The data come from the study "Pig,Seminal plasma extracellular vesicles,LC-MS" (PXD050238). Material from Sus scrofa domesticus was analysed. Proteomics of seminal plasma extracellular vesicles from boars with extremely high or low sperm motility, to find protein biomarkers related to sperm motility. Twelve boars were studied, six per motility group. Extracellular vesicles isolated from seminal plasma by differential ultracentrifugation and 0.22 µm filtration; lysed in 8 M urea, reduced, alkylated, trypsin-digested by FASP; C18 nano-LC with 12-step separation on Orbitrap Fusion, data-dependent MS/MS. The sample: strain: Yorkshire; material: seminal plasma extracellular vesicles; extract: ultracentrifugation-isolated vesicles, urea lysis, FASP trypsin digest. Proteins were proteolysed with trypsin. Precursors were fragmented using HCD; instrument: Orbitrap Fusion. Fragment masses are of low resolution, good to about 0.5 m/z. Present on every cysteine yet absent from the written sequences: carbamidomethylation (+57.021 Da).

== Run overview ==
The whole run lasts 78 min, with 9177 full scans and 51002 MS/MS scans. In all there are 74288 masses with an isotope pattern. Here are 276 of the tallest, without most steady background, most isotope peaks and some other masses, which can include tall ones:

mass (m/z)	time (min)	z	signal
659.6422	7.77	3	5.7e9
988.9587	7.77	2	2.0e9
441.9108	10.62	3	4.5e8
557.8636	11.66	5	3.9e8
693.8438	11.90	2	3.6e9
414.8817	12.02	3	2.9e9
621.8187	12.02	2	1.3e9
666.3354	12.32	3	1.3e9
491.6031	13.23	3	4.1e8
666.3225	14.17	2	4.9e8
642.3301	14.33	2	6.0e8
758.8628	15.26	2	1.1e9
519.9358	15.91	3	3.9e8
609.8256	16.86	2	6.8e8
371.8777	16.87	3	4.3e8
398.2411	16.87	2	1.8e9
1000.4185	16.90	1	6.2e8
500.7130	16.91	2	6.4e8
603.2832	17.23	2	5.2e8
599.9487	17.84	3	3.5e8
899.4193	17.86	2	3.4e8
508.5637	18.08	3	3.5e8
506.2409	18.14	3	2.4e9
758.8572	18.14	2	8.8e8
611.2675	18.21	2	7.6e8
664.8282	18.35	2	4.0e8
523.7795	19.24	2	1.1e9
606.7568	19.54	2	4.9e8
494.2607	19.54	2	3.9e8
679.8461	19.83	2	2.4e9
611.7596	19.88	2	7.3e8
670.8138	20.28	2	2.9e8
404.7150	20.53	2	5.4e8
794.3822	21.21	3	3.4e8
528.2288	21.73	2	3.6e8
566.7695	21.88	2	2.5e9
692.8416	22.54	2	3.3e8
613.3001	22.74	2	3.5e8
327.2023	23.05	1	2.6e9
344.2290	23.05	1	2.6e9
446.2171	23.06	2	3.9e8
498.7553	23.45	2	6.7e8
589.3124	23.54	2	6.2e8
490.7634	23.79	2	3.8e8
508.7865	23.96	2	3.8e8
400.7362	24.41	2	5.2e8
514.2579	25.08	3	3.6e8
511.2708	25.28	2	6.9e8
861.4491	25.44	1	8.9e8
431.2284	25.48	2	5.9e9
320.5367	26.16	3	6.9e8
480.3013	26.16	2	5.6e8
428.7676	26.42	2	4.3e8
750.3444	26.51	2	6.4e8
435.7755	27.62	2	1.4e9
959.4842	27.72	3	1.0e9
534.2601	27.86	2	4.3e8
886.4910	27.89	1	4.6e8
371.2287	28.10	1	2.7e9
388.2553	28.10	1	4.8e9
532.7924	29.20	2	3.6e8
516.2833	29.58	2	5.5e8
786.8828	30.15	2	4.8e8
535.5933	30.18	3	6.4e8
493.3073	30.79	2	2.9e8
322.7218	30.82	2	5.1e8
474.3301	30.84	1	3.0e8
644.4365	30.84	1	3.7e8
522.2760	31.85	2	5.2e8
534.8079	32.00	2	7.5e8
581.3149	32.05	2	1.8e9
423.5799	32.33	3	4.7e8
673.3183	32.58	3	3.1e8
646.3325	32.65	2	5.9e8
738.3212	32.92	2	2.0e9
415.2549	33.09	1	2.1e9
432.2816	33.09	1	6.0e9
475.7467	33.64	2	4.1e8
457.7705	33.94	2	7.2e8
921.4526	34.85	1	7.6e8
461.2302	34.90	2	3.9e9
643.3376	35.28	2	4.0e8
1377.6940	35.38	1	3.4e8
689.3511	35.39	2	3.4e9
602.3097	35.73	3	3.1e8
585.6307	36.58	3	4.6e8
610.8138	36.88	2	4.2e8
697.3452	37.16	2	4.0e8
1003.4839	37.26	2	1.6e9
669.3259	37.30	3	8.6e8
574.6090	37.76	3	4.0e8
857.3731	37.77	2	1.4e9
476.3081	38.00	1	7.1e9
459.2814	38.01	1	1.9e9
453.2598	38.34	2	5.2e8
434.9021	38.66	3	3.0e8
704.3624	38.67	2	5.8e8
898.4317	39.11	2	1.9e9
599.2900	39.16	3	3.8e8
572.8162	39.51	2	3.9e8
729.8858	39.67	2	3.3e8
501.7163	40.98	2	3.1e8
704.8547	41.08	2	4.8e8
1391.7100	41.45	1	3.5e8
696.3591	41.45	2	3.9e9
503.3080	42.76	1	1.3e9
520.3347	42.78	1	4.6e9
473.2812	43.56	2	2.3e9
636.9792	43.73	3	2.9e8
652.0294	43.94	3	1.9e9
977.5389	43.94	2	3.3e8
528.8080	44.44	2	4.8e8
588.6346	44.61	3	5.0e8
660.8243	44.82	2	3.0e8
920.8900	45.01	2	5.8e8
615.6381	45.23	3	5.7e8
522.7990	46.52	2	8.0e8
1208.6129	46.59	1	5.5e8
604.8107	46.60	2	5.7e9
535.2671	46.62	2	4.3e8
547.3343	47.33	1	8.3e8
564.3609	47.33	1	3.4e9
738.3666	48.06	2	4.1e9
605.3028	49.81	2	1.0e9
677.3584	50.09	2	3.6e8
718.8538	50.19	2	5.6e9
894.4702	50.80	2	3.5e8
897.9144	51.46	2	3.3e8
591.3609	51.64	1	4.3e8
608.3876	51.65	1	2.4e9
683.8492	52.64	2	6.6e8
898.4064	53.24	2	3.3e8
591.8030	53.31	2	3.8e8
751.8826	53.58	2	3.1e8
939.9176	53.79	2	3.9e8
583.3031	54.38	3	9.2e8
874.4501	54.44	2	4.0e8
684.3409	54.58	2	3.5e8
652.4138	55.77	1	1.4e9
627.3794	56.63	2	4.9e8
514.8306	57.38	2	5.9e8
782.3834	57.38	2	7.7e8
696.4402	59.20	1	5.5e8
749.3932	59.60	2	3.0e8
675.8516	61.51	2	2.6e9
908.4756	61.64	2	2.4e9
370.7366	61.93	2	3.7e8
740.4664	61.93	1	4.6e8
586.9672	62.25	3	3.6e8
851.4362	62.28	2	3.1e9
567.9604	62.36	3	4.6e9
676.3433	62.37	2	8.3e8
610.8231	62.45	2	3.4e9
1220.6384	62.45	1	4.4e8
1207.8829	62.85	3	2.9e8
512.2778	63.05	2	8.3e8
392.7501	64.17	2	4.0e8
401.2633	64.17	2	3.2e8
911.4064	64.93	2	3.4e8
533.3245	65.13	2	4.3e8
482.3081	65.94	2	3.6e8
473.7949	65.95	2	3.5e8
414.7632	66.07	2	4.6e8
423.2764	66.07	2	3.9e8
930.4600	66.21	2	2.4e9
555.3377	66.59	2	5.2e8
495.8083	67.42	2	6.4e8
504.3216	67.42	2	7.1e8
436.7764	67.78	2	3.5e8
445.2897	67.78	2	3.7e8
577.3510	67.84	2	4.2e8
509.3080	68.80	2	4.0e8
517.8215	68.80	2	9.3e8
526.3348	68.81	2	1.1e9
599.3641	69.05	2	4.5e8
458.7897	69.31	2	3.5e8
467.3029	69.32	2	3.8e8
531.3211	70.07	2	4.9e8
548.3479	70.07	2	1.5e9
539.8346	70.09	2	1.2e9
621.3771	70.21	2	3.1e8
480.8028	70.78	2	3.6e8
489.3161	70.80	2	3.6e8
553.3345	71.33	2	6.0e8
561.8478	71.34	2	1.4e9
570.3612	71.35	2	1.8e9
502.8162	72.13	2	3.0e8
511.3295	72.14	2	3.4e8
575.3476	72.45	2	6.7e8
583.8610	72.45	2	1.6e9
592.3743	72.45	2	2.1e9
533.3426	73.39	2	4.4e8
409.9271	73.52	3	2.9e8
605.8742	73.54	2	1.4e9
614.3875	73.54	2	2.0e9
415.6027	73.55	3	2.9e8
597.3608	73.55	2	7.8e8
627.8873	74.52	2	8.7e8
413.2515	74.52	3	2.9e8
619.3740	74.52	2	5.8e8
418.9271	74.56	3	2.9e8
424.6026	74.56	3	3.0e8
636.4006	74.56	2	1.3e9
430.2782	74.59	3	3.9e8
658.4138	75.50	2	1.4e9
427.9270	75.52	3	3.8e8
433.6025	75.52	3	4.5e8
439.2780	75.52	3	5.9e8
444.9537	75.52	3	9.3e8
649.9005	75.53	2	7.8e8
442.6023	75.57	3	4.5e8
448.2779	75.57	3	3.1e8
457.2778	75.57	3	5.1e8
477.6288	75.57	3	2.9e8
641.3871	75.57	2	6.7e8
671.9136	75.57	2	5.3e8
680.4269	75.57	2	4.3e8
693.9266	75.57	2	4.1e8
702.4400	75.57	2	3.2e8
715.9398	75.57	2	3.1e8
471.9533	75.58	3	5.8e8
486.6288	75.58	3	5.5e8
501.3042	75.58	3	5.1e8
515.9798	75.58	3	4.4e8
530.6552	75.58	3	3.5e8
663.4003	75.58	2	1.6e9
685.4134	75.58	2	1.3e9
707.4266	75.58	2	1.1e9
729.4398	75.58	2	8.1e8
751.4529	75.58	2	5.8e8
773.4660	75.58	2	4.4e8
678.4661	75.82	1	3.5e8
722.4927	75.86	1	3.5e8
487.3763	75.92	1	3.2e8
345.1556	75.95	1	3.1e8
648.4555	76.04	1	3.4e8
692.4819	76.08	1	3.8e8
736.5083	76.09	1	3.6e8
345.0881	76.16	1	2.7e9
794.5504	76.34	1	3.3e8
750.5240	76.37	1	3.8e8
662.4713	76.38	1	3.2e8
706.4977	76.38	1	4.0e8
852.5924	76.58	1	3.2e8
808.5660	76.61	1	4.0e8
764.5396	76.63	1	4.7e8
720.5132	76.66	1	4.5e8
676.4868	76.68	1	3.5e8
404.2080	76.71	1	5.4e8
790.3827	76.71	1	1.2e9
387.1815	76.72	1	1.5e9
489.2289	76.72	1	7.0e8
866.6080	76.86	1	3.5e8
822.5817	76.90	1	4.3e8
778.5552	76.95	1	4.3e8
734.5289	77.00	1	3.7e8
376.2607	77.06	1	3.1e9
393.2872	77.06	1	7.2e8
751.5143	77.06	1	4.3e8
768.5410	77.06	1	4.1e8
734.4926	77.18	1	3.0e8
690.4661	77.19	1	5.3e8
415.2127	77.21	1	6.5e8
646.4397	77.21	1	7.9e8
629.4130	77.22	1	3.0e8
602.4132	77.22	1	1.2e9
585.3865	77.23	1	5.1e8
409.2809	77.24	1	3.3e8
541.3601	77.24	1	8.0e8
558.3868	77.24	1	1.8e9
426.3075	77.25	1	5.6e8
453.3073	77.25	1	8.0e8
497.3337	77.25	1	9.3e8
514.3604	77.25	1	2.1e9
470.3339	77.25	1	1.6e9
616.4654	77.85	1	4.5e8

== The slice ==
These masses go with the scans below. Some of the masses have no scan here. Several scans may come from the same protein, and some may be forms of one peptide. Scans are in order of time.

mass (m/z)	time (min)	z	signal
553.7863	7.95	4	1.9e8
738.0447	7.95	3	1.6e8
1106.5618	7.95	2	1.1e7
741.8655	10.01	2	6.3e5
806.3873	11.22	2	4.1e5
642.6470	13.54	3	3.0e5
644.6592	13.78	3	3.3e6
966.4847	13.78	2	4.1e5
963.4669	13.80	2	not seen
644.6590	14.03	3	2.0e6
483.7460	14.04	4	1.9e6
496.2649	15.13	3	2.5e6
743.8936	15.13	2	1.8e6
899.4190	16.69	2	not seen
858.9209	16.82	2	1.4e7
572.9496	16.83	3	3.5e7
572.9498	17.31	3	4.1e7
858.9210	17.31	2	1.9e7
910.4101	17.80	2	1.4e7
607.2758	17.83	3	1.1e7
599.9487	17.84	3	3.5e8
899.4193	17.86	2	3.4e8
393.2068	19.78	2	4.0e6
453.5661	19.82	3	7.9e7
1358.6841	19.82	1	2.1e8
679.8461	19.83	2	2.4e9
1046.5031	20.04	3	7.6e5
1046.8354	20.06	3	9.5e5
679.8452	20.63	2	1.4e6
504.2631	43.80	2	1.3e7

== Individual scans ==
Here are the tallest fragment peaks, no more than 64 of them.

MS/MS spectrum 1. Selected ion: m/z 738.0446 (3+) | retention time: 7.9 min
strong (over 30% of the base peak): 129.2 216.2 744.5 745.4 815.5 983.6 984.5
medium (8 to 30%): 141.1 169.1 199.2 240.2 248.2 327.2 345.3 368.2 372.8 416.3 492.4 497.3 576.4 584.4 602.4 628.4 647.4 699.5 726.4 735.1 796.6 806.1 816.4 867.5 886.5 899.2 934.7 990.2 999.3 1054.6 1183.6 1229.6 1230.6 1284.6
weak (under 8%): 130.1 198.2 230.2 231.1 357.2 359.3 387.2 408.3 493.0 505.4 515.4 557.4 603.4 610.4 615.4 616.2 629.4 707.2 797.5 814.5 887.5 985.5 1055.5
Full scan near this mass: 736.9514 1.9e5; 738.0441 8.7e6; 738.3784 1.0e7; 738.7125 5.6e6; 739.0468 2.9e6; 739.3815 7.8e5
Peak assignments:
129.2 y1-H2O
198.2 b2-H2O
199.2 b2-NH3
216.2 b2
230.2 y2-H2O
231.1 y2-NH3
248.2 y2
327.2 b3-H2O
345.3 b3
359.3 y3-H2O
372.8 y7++
408.3 y8++
416.3 b4
492.4 y10++
505.4 y4
515.4 b10++
576.4 y5
602.4 b6
603.4 b6 M+1
615.4 b12++
647.4 y6
699.5 b14++ or b7
707.2 y14++
735.1 b15++
744.5 y7
745.4 y7 M+1
806.1 y16++
815.5 y8
816.4 y8 M+1
886.5 y9
887.5 y9 M+1
899.2 y18++
934.7 y19++
983.6 y10
984.5 y10 M+1
990.2 y20-H2O++
999.3 y20++
1054.6 y11
1055.5 y11 M+1
1183.6 y12
1229.6 b12
1230.6 b12 M+1
1284.6 y13
Peptide: SKEAGEPTKTEAPAAPAAQETK
Assignment confidence: 99%
Protein: Brain abundant membrane attached signal protein 1 (BASP1, A0A8D0PSH7)

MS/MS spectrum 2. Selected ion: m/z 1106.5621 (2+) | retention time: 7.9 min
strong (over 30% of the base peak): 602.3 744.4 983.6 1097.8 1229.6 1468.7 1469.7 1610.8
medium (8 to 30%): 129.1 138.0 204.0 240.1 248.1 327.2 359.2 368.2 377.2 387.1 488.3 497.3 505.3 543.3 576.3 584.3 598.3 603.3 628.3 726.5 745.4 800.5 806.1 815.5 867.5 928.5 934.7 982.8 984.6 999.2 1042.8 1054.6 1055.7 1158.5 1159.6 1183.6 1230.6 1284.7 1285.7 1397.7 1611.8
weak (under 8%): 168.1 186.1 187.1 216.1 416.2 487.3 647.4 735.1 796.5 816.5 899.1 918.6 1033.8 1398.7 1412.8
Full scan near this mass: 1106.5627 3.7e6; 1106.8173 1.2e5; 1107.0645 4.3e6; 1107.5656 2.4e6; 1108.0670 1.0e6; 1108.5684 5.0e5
The same neutral mass as scan 1, at another charge and at about the same time. The peaks in common include scan 1's y10, y11, y12, y13, y16++, y18++, y19++ and y20++.
Peak assignments:
129.1 y1-H2O
216.1 b2
248.1 y2
327.2 b3-H2O
359.2 y3-H2O
377.2 y3
416.2 b4
487.3 y4-H2O
488.3 y4-NH3
505.3 y4
576.3 y5
584.3 b6-H2O
602.3 b6
603.3 b6 M+1
647.4 y6
735.1 b15++
744.4 y7
745.4 y7 M+1
800.5 b8
806.1 y16++
815.5 y8
816.5 y8 M+1
899.1 y18++
918.6 b19++
928.5 b9
934.7 y19++
983.6 y10
984.6 y10 M+1
999.2 y20++
1033.8 b21++
1054.6 y11
1055.7 y11 M+1
1097.8 prec-H2O++
1158.5 b11
1159.6 b11 M+1
1183.6 y12
1229.6 b12
1230.6 b12 M+1
1284.7 y13
1285.7 y13 M+1
1397.7 b14
1398.7 b14 M+1
1412.8 y14
1468.7 b15
1469.7 b15 M+1
1610.8 y16
1611.8 y16 M+1
Peptide: SKEAGEPTKTEAPAAPAAQETK
Assignment confidence: 99%
Protein: Brain abundant membrane attached signal protein 1 (BASP1, A0A8D0PSH7)

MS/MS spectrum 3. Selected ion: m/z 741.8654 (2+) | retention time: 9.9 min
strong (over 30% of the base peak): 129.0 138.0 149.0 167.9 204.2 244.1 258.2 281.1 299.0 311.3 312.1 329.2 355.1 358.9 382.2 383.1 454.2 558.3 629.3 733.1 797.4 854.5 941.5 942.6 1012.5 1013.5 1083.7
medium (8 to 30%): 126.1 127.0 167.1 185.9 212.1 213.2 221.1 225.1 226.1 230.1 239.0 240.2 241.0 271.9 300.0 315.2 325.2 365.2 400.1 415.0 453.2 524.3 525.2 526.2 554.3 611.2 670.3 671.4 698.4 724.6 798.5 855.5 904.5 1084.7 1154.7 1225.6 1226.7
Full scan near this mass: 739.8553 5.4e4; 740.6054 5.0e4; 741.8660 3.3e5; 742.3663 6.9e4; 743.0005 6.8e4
Peak assignments:
129.0 y1-H2O
226.1 y2-H2O
230.1 a2
240.2 b2-H2O
241.0 b2-NH3
244.1 y2
258.2 b2
311.3 b3-H2O
312.1 b3-NH3
315.2 y3
329.2 b3
382.2 b4-H2O
383.1 b4-NH3
400.1 b4
453.2 b5-H2O
454.2 b5-NH3
524.3 b6-H2O
525.2 b6-NH3
558.3 y6
611.2 b7-H2O
629.3 y7 or b7
733.1 prec-H2O++
797.4 y9
798.5 y9 M+1
854.5 y10
855.5 y10 M+1
941.5 y11
942.6 y11 M+1
1012.5 y12
1013.5 y12 M+1
1083.7 y13
1084.7 y13 M+1
1154.7 y14
1225.6 y15
1226.7 y15 M+1
Peptide: QEAAAASGPAAGGEAPK
Assignment confidence: 99%
Protein: Brain abundant membrane attached signal protein 1 (BASP1, A0A8D0PSH7)

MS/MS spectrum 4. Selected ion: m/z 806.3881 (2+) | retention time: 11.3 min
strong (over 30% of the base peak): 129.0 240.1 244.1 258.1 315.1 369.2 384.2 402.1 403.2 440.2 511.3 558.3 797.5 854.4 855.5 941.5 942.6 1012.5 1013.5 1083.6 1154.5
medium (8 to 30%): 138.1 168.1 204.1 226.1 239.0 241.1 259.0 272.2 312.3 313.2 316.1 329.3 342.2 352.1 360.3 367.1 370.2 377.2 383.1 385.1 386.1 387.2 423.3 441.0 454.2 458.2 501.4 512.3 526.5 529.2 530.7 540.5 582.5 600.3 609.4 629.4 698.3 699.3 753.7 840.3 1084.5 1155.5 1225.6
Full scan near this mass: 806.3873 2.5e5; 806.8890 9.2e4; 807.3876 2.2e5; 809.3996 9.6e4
Against scan 3, this peptide measures about 129.05 Da heavier. The peaks in common include scan 3's y3, y6, y10, y11, y12, y13, y14 and y15. Moved by the same mass: that scan's b2 to 387.2 (b3 here), b3 to 458.2 (b4 here), b4 to 529.2 (b5 here).
Peak assignments:
129.0 y1-H2O
226.1 y2-H2O
240.1 b2-H2O
244.1 y2
258.1 b2
315.1 y3
369.2 b3-H2O
387.2 b3
440.2 b4-H2O
441.0 b4-H2O M+1
458.2 b4
511.3 b5-H2O
529.2 b5
558.3 y6
600.3 b6
629.4 y7
854.4 y10
855.5 y10 M+1
941.5 y11
942.6 y11 M+1
1012.5 y12
1013.5 y12 M+1
1083.6 y13
1084.5 y13 M+1
1154.5 y14
1155.5 y14 M+1
1225.6 y15
Peptide: EQEAAAASGPAAGGEAPK
Assignment confidence: 99%
Protein: Brain abundant membrane attached signal protein 1 (BASP1, A0A8D0PSH7)

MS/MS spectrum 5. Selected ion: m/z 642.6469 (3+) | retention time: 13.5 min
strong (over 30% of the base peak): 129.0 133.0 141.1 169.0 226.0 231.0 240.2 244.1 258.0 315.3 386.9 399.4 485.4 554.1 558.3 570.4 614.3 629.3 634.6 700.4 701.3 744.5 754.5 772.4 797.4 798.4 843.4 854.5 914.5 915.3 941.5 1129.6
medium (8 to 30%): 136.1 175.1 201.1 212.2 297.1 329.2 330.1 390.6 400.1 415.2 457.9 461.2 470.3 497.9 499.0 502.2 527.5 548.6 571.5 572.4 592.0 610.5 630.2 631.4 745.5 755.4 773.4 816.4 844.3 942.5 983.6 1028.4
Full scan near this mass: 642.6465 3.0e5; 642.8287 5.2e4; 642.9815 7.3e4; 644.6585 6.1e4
Relative to scan 4, this peptide measures about 314.16 Da heavier. Recurring here: that scan's y3, y6, y7, y10 and y11. Moved by the same mass: scan 4's b3 to 701.3 (b6 here), b4 to 772.4 (b7 here), b5 to 843.4 (b8 here), b6 to 914.5 (b9 here).
Peak assignments:
244.1 b2 or y2
297.1 b3-H2O or y3-H2O
315.3 y3
386.9 b7++
399.4 y9++
457.9 b9++
497.9 y12-H2O++
558.3 y6
614.3 b13++
629.3 y7
630.2 y7 M+1
700.4 y8
701.3 b6
772.4 b7
773.4 b7 M+1
797.4 y9
798.4 y9 M+1
843.4 b8
844.3 b8 M+1
854.5 y10
914.5 b9
915.3 b9 M+1
941.5 y11
942.5 y11 M+1
1129.6 b12
Peptide: KDAEQEAAAASGPAAGGEAPK
Assignment confidence: 99%
Protein: Brain abundant membrane attached signal protein 1 (BASP1, A0A8D0PSH7)

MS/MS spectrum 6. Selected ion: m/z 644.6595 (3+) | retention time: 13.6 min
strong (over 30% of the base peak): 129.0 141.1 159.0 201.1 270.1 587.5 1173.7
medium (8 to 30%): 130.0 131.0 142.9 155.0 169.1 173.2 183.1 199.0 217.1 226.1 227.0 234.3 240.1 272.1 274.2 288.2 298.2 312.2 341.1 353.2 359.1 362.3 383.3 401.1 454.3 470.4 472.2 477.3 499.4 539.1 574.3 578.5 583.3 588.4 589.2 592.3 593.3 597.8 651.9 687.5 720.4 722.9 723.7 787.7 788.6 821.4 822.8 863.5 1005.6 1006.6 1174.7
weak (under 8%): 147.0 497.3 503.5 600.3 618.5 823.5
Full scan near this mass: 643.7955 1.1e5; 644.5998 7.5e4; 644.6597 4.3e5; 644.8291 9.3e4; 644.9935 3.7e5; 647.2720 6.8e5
Peak assignments:
141.1 b2-H2O
147.0 y1
159.0 b2
217.1 y2-NH3
270.1 b3-H2O
288.2 b3
359.1 b4
362.3 y3
477.3 y4
503.5 y9++
539.1 y10++
574.3 y5-H2O
578.5 y11-H2O++
587.5 y11++
592.3 y5
593.3 y5 M+1
597.8 b13-H2O++
651.9 y12++
687.5 y13++
720.4 y6
722.9 y14++
787.7 y15++
821.4 y7
1005.6 y9
1173.7 y11
1174.7 y11 M+1
Peptide: ASEAEAAEPAALTKDDKSK
Assignment confidence: 99%
Protein: Brain abundant membrane attached signal protein 1 (BASP1, A0A8D0PSH7)

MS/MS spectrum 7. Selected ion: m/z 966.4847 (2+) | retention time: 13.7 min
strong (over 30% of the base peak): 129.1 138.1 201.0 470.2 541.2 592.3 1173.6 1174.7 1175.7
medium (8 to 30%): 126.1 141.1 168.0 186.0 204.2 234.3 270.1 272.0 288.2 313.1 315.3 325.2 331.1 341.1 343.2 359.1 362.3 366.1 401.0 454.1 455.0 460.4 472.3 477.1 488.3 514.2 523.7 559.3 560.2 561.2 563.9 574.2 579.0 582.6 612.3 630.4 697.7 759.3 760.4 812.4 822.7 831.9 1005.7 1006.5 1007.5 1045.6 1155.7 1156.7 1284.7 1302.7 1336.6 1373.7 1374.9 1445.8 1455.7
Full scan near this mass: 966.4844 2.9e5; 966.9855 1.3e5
The same neutral mass as scan 6, in a different charge state and at about the same time. Recurring here: that scan's b3, b4, y3, y5, y9 and y11.
Peak assignments:
129.1 y1-H2O
141.1 b2-H2O
270.1 b3-H2O
288.2 b3
331.1 a4
341.1 b4-H2O
359.1 b4
362.3 y3
470.2 b5-H2O
488.3 b5
541.2 b6-H2O
559.3 b6
560.2 b6 M+1
592.3 y5
612.3 b7-H2O
630.4 b7
759.3 b8
1005.7 y9
1173.6 y11
1284.7 y12-H2O
1302.7 y12
1373.7 y13
1374.9 y13 M+1
1455.7 b15
Peptide: ASEAEAAEPAALTKDDKSK
Assignment confidence: 99%
Protein: Brain abundant membrane attached signal protein 1 (BASP1, A0A8D0PSH7)

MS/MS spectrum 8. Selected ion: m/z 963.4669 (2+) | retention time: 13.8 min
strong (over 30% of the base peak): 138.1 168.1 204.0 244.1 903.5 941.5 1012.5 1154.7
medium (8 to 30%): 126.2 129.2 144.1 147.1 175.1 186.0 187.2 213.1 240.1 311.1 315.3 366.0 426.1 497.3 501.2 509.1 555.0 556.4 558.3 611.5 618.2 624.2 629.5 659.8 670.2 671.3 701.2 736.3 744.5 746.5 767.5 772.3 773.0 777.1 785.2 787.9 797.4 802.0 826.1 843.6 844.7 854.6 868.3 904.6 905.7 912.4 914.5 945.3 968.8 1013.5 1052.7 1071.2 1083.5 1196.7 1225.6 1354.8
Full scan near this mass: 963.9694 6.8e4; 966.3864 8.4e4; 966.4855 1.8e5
Same neutral mass as scan 5, at another charge and at about the same time. Shared peaks include that scan's b7, b8, b9, y6, y7, y9, y10 and y11.
Peak assignments:
147.1 y1
244.1 y2 or b2
315.3 y3 or b3
501.2 y5
558.3 y6
629.5 y7
701.2 b6
772.3 b7
797.4 y9
843.6 b8
844.7 b8 M+1
854.6 y10
914.5 b9
941.5 y11
1012.5 y12
1013.5 y12 M+1
1083.5 y13
1154.7 y14
1225.6 y15
1354.8 y16
Peptide: KDAEQEAAAASGPAAGGEAPK
Assignment confidence: 99%
Protein: Brain abundant membrane attached signal protein 1 (BASP1, A0A8D0PSH7)

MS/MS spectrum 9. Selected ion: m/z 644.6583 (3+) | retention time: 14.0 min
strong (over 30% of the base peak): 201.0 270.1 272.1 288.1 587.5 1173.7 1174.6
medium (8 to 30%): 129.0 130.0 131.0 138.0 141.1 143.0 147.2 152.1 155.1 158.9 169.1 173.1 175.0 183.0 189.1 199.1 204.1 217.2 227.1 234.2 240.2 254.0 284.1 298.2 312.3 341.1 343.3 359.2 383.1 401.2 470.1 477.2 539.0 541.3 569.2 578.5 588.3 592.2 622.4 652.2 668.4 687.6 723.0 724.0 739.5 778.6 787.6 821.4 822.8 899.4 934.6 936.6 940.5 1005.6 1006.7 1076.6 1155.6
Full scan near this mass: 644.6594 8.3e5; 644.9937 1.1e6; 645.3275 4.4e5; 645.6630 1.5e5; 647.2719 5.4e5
The same neutral mass as scan 7, at another charge and at about the same time. Shared peaks include scan 7's b3, b4, y5, y9 and y11.
Peak assignments:
129.0 y1-H2O
131.0 a2
141.1 b2-H2O
147.2 y1
158.9 b2
234.2 y2
270.1 b3-H2O
288.1 b3
341.1 b4-H2O
359.2 b4
470.1 b5-H2O
477.2 y4
539.0 y10++
587.5 y11++
592.2 y5
652.2 y12++
687.6 y13++
723.0 y14++
787.6 y15++
821.4 y7
822.8 y16++
934.6 y8
1005.6 y9
1006.7 y9 M+1
1076.6 y10
1173.7 y11
1174.6 y11 M+1
Peptide: ASEAEAAEPAALTKDDKSK
Assignment confidence: 99%
Protein: Brain abundant membrane attached signal protein 1 (BASP1, A0A8D0PSH7)

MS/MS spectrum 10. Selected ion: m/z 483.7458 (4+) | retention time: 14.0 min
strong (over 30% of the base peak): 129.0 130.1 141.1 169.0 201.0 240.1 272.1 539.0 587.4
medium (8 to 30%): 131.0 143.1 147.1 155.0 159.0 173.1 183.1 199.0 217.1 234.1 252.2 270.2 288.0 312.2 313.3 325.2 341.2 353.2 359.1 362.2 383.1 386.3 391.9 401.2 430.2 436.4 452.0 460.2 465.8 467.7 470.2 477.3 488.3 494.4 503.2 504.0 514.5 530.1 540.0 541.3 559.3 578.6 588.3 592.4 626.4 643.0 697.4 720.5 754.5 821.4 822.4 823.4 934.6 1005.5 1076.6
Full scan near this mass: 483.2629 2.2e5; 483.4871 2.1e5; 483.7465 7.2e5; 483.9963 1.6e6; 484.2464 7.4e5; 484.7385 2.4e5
Same neutral mass as scan 7, at another charge and at about the same time. Recurring here: scan 7's b3, b4, b5, b6, y3, y5 and y9.
Peak assignments:
129.0 y1-H2O
141.1 b2-H2O
147.1 y1
159.0 b2
217.1 y2-NH3
234.1 y2
270.2 b3-H2O
288.0 b3
341.2 b4-H2O
359.1 b4
362.2 y3
460.2 y4-NH3 or a5
470.2 b5-H2O
477.3 y4
488.3 b5
503.2 y9++
539.0 y10++
541.3 b6-H2O
559.3 b6
587.4 y11++
592.4 y5
720.5 y6
821.4 y7
822.4 y7 M+1
934.6 y8
1005.5 y9
1076.6 y10
Peptide: ASEAEAAEPAALTKDDKSK
Assignment confidence: 99%
Protein: Brain abundant membrane attached signal protein 1 (BASP1, A0A8D0PSH7)

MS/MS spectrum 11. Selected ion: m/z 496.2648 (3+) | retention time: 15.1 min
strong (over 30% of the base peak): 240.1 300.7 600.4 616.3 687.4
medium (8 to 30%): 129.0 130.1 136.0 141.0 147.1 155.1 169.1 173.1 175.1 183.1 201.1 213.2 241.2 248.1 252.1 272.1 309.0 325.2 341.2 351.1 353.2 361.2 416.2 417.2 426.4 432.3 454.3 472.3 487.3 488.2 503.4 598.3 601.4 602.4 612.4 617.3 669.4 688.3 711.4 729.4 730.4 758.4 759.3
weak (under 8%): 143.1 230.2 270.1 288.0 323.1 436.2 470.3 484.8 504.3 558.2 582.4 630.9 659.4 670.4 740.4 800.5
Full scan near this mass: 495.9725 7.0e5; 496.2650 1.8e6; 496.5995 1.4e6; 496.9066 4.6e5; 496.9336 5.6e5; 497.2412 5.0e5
Peak assignments:
147.1 y1
230.2 y2-H2O
248.1 y2
270.1 b3-NH3
300.7 y6++
361.2 y3
416.2 b4
432.3 y4
436.2 y9++
470.3 b5-NH3
487.3 b5
503.4 y5
504.3 y5 M+1
582.4 y6-H2O
600.4 y6
601.4 y6 M+1
616.3 b6
617.3 b6 M+1
687.4 b7
688.3 b7 M+1
729.4 y7
740.4 b8-H2O
758.4 b8
759.3 b8 M+1
800.5 y8
Peptide: KASEAEAAEPAALTK
Assignment confidence: 99%
Protein: Brain abundant membrane attached signal protein 1 (BASP1, A0A8D0PSH7)

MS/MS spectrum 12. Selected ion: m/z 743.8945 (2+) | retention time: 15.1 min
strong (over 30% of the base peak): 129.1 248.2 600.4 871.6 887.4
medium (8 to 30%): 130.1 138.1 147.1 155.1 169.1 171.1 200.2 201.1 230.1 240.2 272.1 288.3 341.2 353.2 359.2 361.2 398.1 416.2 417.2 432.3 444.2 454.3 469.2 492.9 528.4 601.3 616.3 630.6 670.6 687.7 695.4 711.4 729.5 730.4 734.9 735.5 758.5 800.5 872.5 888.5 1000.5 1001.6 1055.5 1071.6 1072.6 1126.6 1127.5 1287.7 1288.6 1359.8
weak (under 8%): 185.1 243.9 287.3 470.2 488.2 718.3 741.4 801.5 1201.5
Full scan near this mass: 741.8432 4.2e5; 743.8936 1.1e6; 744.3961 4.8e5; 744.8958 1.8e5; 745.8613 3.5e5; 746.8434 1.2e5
The same neutral mass as scan 11, in a different charge state and at about the same time. The peaks in common include that scan's b8, y1, y2, y3, y4, y6, y7 and y8.
Peak assignments:
129.1 y1-H2O
147.1 y1
200.2 b2
230.1 y2-H2O
248.2 y2
287.3 b3
361.2 y3
416.2 b4
432.3 y4
444.2 b9++
469.2 b5-H2O
492.9 b10++
600.4 y6
601.3 y6 M+1
616.3 b6
711.4 y7-H2O
729.5 y7
734.9 prec-H2O++
741.4 b8-NH3
758.5 b8
800.5 y8
801.5 y8 M+1
871.6 y9
872.5 y9 M+1
887.4 b9
888.5 b9 M+1
1000.5 y10
1001.6 y10 M+1
1055.5 b11
1071.6 y11
1072.6 y11 M+1
1126.6 b12
1127.5 b12 M+1
1287.7 y13
1288.6 y13 M+1
Peptide: KASEAEAAEPAALTK
Assignment confidence: 99%
Protein: Brain abundant membrane attached signal protein 1 (BASP1, A0A8D0PSH7)

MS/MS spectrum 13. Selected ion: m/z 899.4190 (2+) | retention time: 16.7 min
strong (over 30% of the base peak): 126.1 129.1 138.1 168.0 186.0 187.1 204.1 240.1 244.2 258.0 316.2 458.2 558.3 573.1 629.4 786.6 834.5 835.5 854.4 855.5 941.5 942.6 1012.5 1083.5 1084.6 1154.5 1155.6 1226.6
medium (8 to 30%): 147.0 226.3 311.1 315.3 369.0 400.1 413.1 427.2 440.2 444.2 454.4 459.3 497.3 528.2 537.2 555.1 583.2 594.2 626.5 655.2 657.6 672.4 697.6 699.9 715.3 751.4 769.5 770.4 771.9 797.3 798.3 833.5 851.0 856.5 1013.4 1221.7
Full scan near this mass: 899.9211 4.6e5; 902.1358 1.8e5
Relative to scan 5, the neutral mass is about 128.10 Da lighter. The peaks in common include scan 5's y3, y6, y7, y10 and y11. Shifted by that mass: scan 5's b6 to 573.1 (b5 here), b8 to 715.3 (b7 here).
Peak assignments:
129.1 y1-H2O
147.0 y1
187.1 b2
244.2 y2
315.3 y3
316.2 b3
427.2 y4-NH3 or b4-NH3
444.2 y4 or b4
555.1 b5-H2O
558.3 y6
573.1 b5
629.4 y7
715.3 b7
854.4 y10
855.5 y10 M+1
941.5 y11
942.6 y11 M+1
1012.5 y12
1013.4 y12 M+1
1083.5 y13
1084.6 y13 M+1
1154.5 y14
1155.6 y14 M+1
Peptide: DAEQEAAAASGPAAGGEAPK
Assignment confidence: 99%
Protein: Brain abundant membrane attached signal protein 1 (BASP1, A0A8D0PSH7)

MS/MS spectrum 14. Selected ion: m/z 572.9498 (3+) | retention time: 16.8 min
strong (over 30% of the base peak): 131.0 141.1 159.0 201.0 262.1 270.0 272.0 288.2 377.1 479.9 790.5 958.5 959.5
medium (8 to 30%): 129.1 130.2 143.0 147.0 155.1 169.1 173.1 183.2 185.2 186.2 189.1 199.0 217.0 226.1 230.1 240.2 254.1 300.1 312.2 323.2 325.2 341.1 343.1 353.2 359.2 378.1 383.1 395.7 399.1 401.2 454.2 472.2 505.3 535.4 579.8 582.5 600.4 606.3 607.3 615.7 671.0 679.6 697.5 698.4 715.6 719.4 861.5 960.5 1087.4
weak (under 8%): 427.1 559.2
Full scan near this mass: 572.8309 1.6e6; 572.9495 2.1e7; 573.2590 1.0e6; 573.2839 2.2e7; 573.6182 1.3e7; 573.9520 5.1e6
Relative to scan 9, this peptide measures about 215.13 Da lighter. Recurring here: that scan's b2, b3, b4 and y1. Moved by the same mass: that scan's y4 to 262.1 (y2 here), y5 to 377.1 (y3 here), y7 to 606.3 (y5 here), y8 to 719.4 (y6 here), y9 to 790.5 (y7 here).
Peak assignments:
129.1 y1-H2O
131.0 a2
141.1 b2-H2O
147.0 y1
159.0 b2
189.1 y3++
262.1 y2
288.2 b3
341.1 b4-H2O
359.2 b4
377.1 y3
378.1 y3 M+1
395.7 y7++
479.9 y9++
505.3 y4
559.2 b6
579.8 y11++
606.3 y5
615.7 y12++
671.0 b14++ or y13-H2O++
715.6 y14++
719.4 y6
790.5 y7
861.5 y8
958.5 y9
959.5 y9 M+1
1087.4 y10
Peptide: ASEAEAAEPAALTKDDK
Assignment confidence: 99%
Protein: Brain abundant membrane attached signal protein 1 (BASP1, A0A8D0PSH7)

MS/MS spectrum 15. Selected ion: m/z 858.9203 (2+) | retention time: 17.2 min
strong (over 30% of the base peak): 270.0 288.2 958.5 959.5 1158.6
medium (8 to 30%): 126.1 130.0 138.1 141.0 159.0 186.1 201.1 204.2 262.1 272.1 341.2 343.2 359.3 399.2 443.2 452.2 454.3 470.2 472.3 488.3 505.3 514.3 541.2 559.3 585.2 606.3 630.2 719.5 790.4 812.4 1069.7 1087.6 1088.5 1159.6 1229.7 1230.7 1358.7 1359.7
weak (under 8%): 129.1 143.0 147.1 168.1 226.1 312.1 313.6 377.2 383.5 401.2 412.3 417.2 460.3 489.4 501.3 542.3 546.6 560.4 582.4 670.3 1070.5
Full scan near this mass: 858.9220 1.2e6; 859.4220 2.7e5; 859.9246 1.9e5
Same neutral mass as scan 14, at another charge and at about the same time. Shared peaks include that scan's y2, y3, y4, y5, y6, y7, y9 and y10.
Peak assignments:
129.1 y1-H2O
141.0 b2-H2O
147.1 y1
159.0 b2
262.1 y2
270.0 b3-H2O
288.2 b3
341.2 b4-H2O
359.3 b4
377.2 y3
460.3 a5
470.2 b5-H2O
488.3 b5
489.4 b5 M+1
505.3 y4
541.2 b6-H2O
542.3 b6-H2O M+1
559.3 b6
560.4 b6 M+1
606.3 y5
630.2 b7
719.5 y6
790.4 y7
958.5 y9
959.5 y9 M+1
1087.6 y10
1088.5 y10 M+1
1158.6 y11
1159.6 y11 M+1
1229.7 y12
1230.7 y12 M+1
1358.7 y13
1359.7 y13 M+1
Peptide: ASEAEAAEPAALTKDDK
Assignment confidence: 99%
Protein: Brain abundant membrane attached signal protein 1 (BASP1, A0A8D0PSH7)

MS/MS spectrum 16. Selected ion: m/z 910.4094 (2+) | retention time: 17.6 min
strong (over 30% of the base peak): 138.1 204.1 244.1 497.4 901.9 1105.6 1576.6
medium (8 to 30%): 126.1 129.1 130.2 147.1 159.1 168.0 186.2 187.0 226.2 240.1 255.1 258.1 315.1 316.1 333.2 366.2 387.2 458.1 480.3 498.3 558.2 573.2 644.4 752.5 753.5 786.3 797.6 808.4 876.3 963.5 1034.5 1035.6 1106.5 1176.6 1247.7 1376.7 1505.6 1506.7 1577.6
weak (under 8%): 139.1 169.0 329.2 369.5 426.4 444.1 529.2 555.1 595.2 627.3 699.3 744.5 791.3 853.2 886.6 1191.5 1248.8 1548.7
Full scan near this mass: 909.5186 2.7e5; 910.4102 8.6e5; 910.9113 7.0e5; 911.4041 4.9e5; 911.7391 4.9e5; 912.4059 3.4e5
Peak assignments: none made
Peptide: unknown

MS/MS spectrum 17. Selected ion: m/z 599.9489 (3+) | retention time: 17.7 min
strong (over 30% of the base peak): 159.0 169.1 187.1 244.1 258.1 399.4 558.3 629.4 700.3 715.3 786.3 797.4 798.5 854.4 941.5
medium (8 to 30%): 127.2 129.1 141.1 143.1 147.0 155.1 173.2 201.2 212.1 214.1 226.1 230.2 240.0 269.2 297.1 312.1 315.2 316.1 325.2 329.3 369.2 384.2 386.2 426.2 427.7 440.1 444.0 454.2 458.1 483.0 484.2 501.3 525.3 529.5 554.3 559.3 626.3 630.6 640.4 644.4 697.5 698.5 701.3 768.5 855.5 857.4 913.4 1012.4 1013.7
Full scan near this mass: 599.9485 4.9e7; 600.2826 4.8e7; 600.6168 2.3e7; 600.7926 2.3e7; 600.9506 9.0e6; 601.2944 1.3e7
Same neutral mass as scan 13, at another charge. Recurring here: scan 13's y1, y2, y3, y6, y7, y10, y11 and y12.
Peak assignments:
129.1 y1-H2O
147.0 y1
159.0 a2
169.1 b2-H2O
187.1 b2
226.1 y2-H2O
244.1 y2
315.2 y3
399.4 y9++
426.2 b4-H2O or y4-H2O
427.7 y10++
501.3 y5
558.3 y6
559.3 y6 M+1
626.3 b6-H2O
629.4 y7
630.6 y7 M+1
640.4 b15-H2O++
700.3 y8
701.3 y8 M+1
715.3 b7
786.3 b8
797.4 y9
798.5 y9 M+1
854.4 y10
855.5 y10 M+1
857.4 b9
941.5 y11
1012.4 y12
Peptide: DAEQEAAAASGPAAGGEAPK
Assignment confidence: 99%
Protein: Brain abundant membrane attached signal protein 1 (BASP1, A0A8D0PSH7)

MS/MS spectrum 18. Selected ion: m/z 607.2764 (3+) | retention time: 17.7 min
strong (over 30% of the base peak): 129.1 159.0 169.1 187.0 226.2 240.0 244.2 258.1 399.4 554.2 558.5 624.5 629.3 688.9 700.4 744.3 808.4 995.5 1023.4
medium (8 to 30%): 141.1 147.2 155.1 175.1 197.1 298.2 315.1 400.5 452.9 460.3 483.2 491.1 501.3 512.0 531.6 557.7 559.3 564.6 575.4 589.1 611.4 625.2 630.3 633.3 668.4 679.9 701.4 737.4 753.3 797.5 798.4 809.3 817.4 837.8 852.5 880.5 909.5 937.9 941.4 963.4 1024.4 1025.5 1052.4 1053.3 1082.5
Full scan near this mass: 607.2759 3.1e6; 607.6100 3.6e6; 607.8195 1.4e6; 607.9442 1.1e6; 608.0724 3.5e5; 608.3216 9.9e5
Peak assignments: none made
Peptide: not identified

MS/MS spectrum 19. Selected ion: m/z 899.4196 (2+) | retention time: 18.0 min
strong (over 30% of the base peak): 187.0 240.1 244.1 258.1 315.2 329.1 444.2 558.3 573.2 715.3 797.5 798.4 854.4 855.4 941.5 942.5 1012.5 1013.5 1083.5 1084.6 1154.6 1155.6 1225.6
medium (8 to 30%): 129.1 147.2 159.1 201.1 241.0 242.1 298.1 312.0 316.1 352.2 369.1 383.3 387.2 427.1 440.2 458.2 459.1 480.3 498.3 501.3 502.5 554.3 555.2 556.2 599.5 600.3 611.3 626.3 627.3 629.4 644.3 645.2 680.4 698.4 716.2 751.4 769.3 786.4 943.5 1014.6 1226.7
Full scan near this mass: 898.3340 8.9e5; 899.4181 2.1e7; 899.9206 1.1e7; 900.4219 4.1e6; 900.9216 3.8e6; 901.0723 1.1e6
Same neutral mass as scan 17, in a different charge state and at about the same time. Recurring here: that scan's y3, y5, y6, y7, y9, y10, y11 and y12.
Peak assignments:
129.1 y1-H2O
147.2 y1
159.1 a2
187.0 b2
244.1 y2
298.1 b3-H2O
315.2 y3
316.1 b3
427.1 b4-NH3
444.2 y4 or b4
501.3 y5
555.2 b5-H2O
558.3 y6
573.2 b5
611.3 y7-H2O
626.3 b6-H2O
627.3 b6-NH3
629.4 y7
644.3 b6
698.4 b7-NH3
715.3 b7
716.2 b7 M+1
769.3 b8-NH3
786.4 b8
797.5 y9
854.4 y10
855.4 y10 M+1
941.5 y11
1012.5 y12
1013.5 y12 M+1
1083.5 y13
1084.6 y13 M+1
1154.6 y14
1155.6 y14 M+1
1225.6 y15
1226.7 y15 M+1
Peptide: DAEQEAAAASGPAAGGEAPK
Assignment confidence: 99%
Protein: Brain abundant membrane attached signal protein 1 (BASP1, A0A8D0PSH7)

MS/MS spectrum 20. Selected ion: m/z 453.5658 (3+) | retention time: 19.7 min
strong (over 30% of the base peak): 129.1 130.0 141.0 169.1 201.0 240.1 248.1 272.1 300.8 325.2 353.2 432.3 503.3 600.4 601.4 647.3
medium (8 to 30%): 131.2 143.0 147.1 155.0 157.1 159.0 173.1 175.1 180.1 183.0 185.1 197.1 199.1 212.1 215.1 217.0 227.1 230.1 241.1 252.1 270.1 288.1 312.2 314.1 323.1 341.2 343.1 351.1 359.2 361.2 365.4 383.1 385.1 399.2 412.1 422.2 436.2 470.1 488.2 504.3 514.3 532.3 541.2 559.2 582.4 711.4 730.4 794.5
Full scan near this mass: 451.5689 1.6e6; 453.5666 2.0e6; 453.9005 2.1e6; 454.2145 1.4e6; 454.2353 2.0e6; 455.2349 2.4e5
Relative to scan 11, this peptide measures about 128.10 Da lighter. The peaks in common include scan 11's y1, y2, y3, y4, y5, y6, y6++ and y9++. Shifted by that mass: that scan's b4 to 288.1 (b3 here), b5 to 359.2 (b4 here), b6 to 488.2 (b5 here), b7 to 559.2 (b6 here).
Peak assignments:
129.1 y1-H2O
141.0 b2-H2O
147.1 y1
159.0 b2
230.1 y2-H2O
248.1 y2
270.1 b3-H2O
288.1 b3
300.8 y6++
341.2 b4-H2O
359.2 b4
361.2 y3
365.4 y7++
432.3 y4
436.2 y9++
470.1 b5-H2O
488.2 b5
503.3 y5
504.3 y5 M+1
541.2 b6-H2O
559.2 b6
582.4 y6-H2O
600.4 y6
601.4 y6 M+1
Peptide: ASEAEAAEPAALTK
Assignment confidence: 99%
Protein: Brain abundant membrane attached signal protein 1 (BASP1, A0A8D0PSH7)

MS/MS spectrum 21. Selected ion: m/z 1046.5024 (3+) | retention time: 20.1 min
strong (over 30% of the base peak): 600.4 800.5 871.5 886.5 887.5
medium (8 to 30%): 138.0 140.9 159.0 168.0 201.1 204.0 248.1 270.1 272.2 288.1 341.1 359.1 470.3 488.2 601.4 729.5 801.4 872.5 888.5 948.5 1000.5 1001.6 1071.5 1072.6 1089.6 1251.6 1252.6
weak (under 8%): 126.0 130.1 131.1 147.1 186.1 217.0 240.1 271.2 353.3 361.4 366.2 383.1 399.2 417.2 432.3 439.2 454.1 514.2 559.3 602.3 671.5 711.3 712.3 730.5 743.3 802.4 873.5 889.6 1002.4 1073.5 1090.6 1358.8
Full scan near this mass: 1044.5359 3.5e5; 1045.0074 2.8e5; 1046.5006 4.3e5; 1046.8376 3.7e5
Compared with scan 12, this peptide measures about 1650.71 Da heavier. Shared peaks include that scan's y3, y4, y6, y7, y8, y9, y10 and y11.
Peak assignments:
130.1 y1-NH3
147.1 y1
159.0 a2 or b3++
248.1 y2
288.1 a3
361.4 y3
432.3 y4
600.4 y6
601.4 y6 M+1
711.3 y7-H2O
712.3 y7-H2O M+1
729.5 y7
730.5 y7 M+1
800.5 y8
801.4 y8 M+1
871.5 y9
872.5 y9 M+1
1000.5 y10
1001.6 y10 M+1
1071.5 y11
1358.8 y14
Peptide: DAEQEAAAASGPAAGGEAPKASEAEAAEPAALTK
Assignment confidence: 90%
Protein: Brain abundant membrane attached signal protein 1 (BASP1, A0A8D0PSH7)

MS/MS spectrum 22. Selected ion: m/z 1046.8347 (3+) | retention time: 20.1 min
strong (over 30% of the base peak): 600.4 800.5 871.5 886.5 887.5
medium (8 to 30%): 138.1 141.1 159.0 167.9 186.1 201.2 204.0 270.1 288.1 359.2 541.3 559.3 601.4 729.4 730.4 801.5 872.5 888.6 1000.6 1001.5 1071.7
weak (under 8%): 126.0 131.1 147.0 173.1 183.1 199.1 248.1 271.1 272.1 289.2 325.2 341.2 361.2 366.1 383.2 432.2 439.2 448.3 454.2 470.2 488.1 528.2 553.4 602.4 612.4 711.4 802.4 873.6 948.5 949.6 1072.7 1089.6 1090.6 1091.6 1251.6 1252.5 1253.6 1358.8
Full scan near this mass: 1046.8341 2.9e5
Peak assignments:
147.0 y1
159.0 a2 or b3++
248.1 y2
288.1 a3
361.2 y3
432.2 y4
600.4 y6
601.4 y6 M+1
711.4 y7-H2O
729.4 y7
730.4 y7 M+1
800.5 y8
801.5 y8 M+1
871.5 y9
872.5 y9 M+1
1000.6 y10
1071.7 y11
1072.7 y11 M+1
1358.8 y14
Peptide: DAEQEAAAASGPAAGGEAPKASEAEAAEPAALTK with an M+1 precursor
Assignment confidence: 85%
Not ruled out: DAEQ[Deamidated]EAAAASGPAAGGEAPKASEAEAAEPAALTK - 5%
Protein: Brain abundant membrane attached signal protein 1 (BASP1, A0A8D0PSH7)

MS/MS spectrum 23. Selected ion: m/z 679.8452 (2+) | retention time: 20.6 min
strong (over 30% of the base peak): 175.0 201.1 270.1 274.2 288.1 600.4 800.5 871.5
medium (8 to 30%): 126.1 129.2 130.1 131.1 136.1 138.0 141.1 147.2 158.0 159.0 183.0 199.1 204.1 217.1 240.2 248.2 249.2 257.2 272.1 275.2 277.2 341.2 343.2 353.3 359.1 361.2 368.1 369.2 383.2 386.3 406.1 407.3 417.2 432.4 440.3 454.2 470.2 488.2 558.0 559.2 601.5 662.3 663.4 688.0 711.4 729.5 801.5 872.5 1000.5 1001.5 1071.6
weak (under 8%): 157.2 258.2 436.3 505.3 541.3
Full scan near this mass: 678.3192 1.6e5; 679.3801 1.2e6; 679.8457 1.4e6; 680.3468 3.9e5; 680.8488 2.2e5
Same neutral mass as scan 20, in a different charge state. The peaks in common include that scan's b5, b6, y1, y2, y3, y4, y6 and y9++.
Peak assignments:
129.2 y1-H2O
131.1 a2
141.1 b2-H2O
147.2 y1
248.2 y2
270.1 b3-H2O
288.1 b3
341.2 b4-H2O
343.2 y3-H2O
359.1 b4
361.2 y3
432.4 y4
436.3 y9++
470.2 b5-H2O
488.2 b5
541.3 b6-H2O
559.2 b6
600.4 y6
601.5 y6 M+1
711.4 y7-H2O
729.5 y7
800.5 y8
801.5 y8 M+1
871.5 y9
872.5 y9 M+1
1000.5 y10
1001.5 y10 M+1
1071.6 y11
Peptide: ASEAEAAEPAALTK
Assignment confidence: 99%
Protein: Brain abundant membrane attached signal protein 1 (BASP1, A0A8D0PSH7)

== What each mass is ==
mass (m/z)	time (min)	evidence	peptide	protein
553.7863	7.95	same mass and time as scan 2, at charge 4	SKEAGEPTKTEAPAAPAAQETK	BASP1
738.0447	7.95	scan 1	SKEAGEPTKTEAPAAPAAQETK	BASP1
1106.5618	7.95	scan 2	SKEAGEPTKTEAPAAPAAQETK	BASP1
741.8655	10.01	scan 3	QEAAAASGPAAGGEAPK	BASP1
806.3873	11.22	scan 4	EQEAAAASGPAAGGEAPK	BASP1
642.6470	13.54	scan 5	KDAEQEAAAASGPAAGGEAPK	BASP1
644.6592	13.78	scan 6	ASEAEAAEPAALTKDDKSK	BASP1
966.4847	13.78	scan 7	ASEAEAAEPAALTKDDKSK	BASP1
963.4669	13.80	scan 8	KDAEQEAAAASGPAAGGEAPK	BASP1
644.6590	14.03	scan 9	ASEAEAAEPAALTKDDKSK	BASP1
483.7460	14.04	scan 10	ASEAEAAEPAALTKDDKSK	BASP1
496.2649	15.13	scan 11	KASEAEAAEPAALTK	BASP1
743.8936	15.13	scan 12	KASEAEAAEPAALTK	BASP1
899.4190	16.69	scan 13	DAEQEAAAASGPAAGGEAPK	BASP1
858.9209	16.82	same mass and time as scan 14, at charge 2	ASEAEAAEPAALTKDDK	BASP1
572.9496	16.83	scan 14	ASEAEAAEPAALTKDDK	BASP1
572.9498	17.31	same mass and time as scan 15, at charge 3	ASEAEAAEPAALTKDDK	BASP1
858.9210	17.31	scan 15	ASEAEAAEPAALTKDDK	BASP1
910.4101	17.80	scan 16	not assigned	-
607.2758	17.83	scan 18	not assigned	-
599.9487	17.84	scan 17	DAEQEAAAASGPAAGGEAPK	BASP1
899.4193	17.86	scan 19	DAEQEAAAASGPAAGGEAPK	BASP1
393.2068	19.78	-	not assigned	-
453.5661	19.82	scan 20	ASEAEAAEPAALTK	BASP1
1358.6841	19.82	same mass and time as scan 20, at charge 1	ASEAEAAEPAALTK	BASP1
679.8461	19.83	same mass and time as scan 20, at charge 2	ASEAEAAEPAALTK	BASP1
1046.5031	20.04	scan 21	DAEQEAAAASGPAAGGEAPKASEAEAAEPAALTK	BASP1
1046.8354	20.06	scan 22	DAEQEAAAASGPAAGGEAPKASEAEAAEPAALTK with an M+1 precursor	BASP1
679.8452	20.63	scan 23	ASEAEAAEPAALTK	BASP1
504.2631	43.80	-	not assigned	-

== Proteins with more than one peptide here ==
- Scans 1, 2, 3, 4, 5, 6, 7, 8, 9, 10, 11, 12, 13, 14, 15, 17, 19, 20, 21, 22 and 23: 10 peptides of Brain abundant membrane attached signal protein 1 (BASP1, A0A8D0PSH7). These scans cover residues 105-164 of its 228 residues.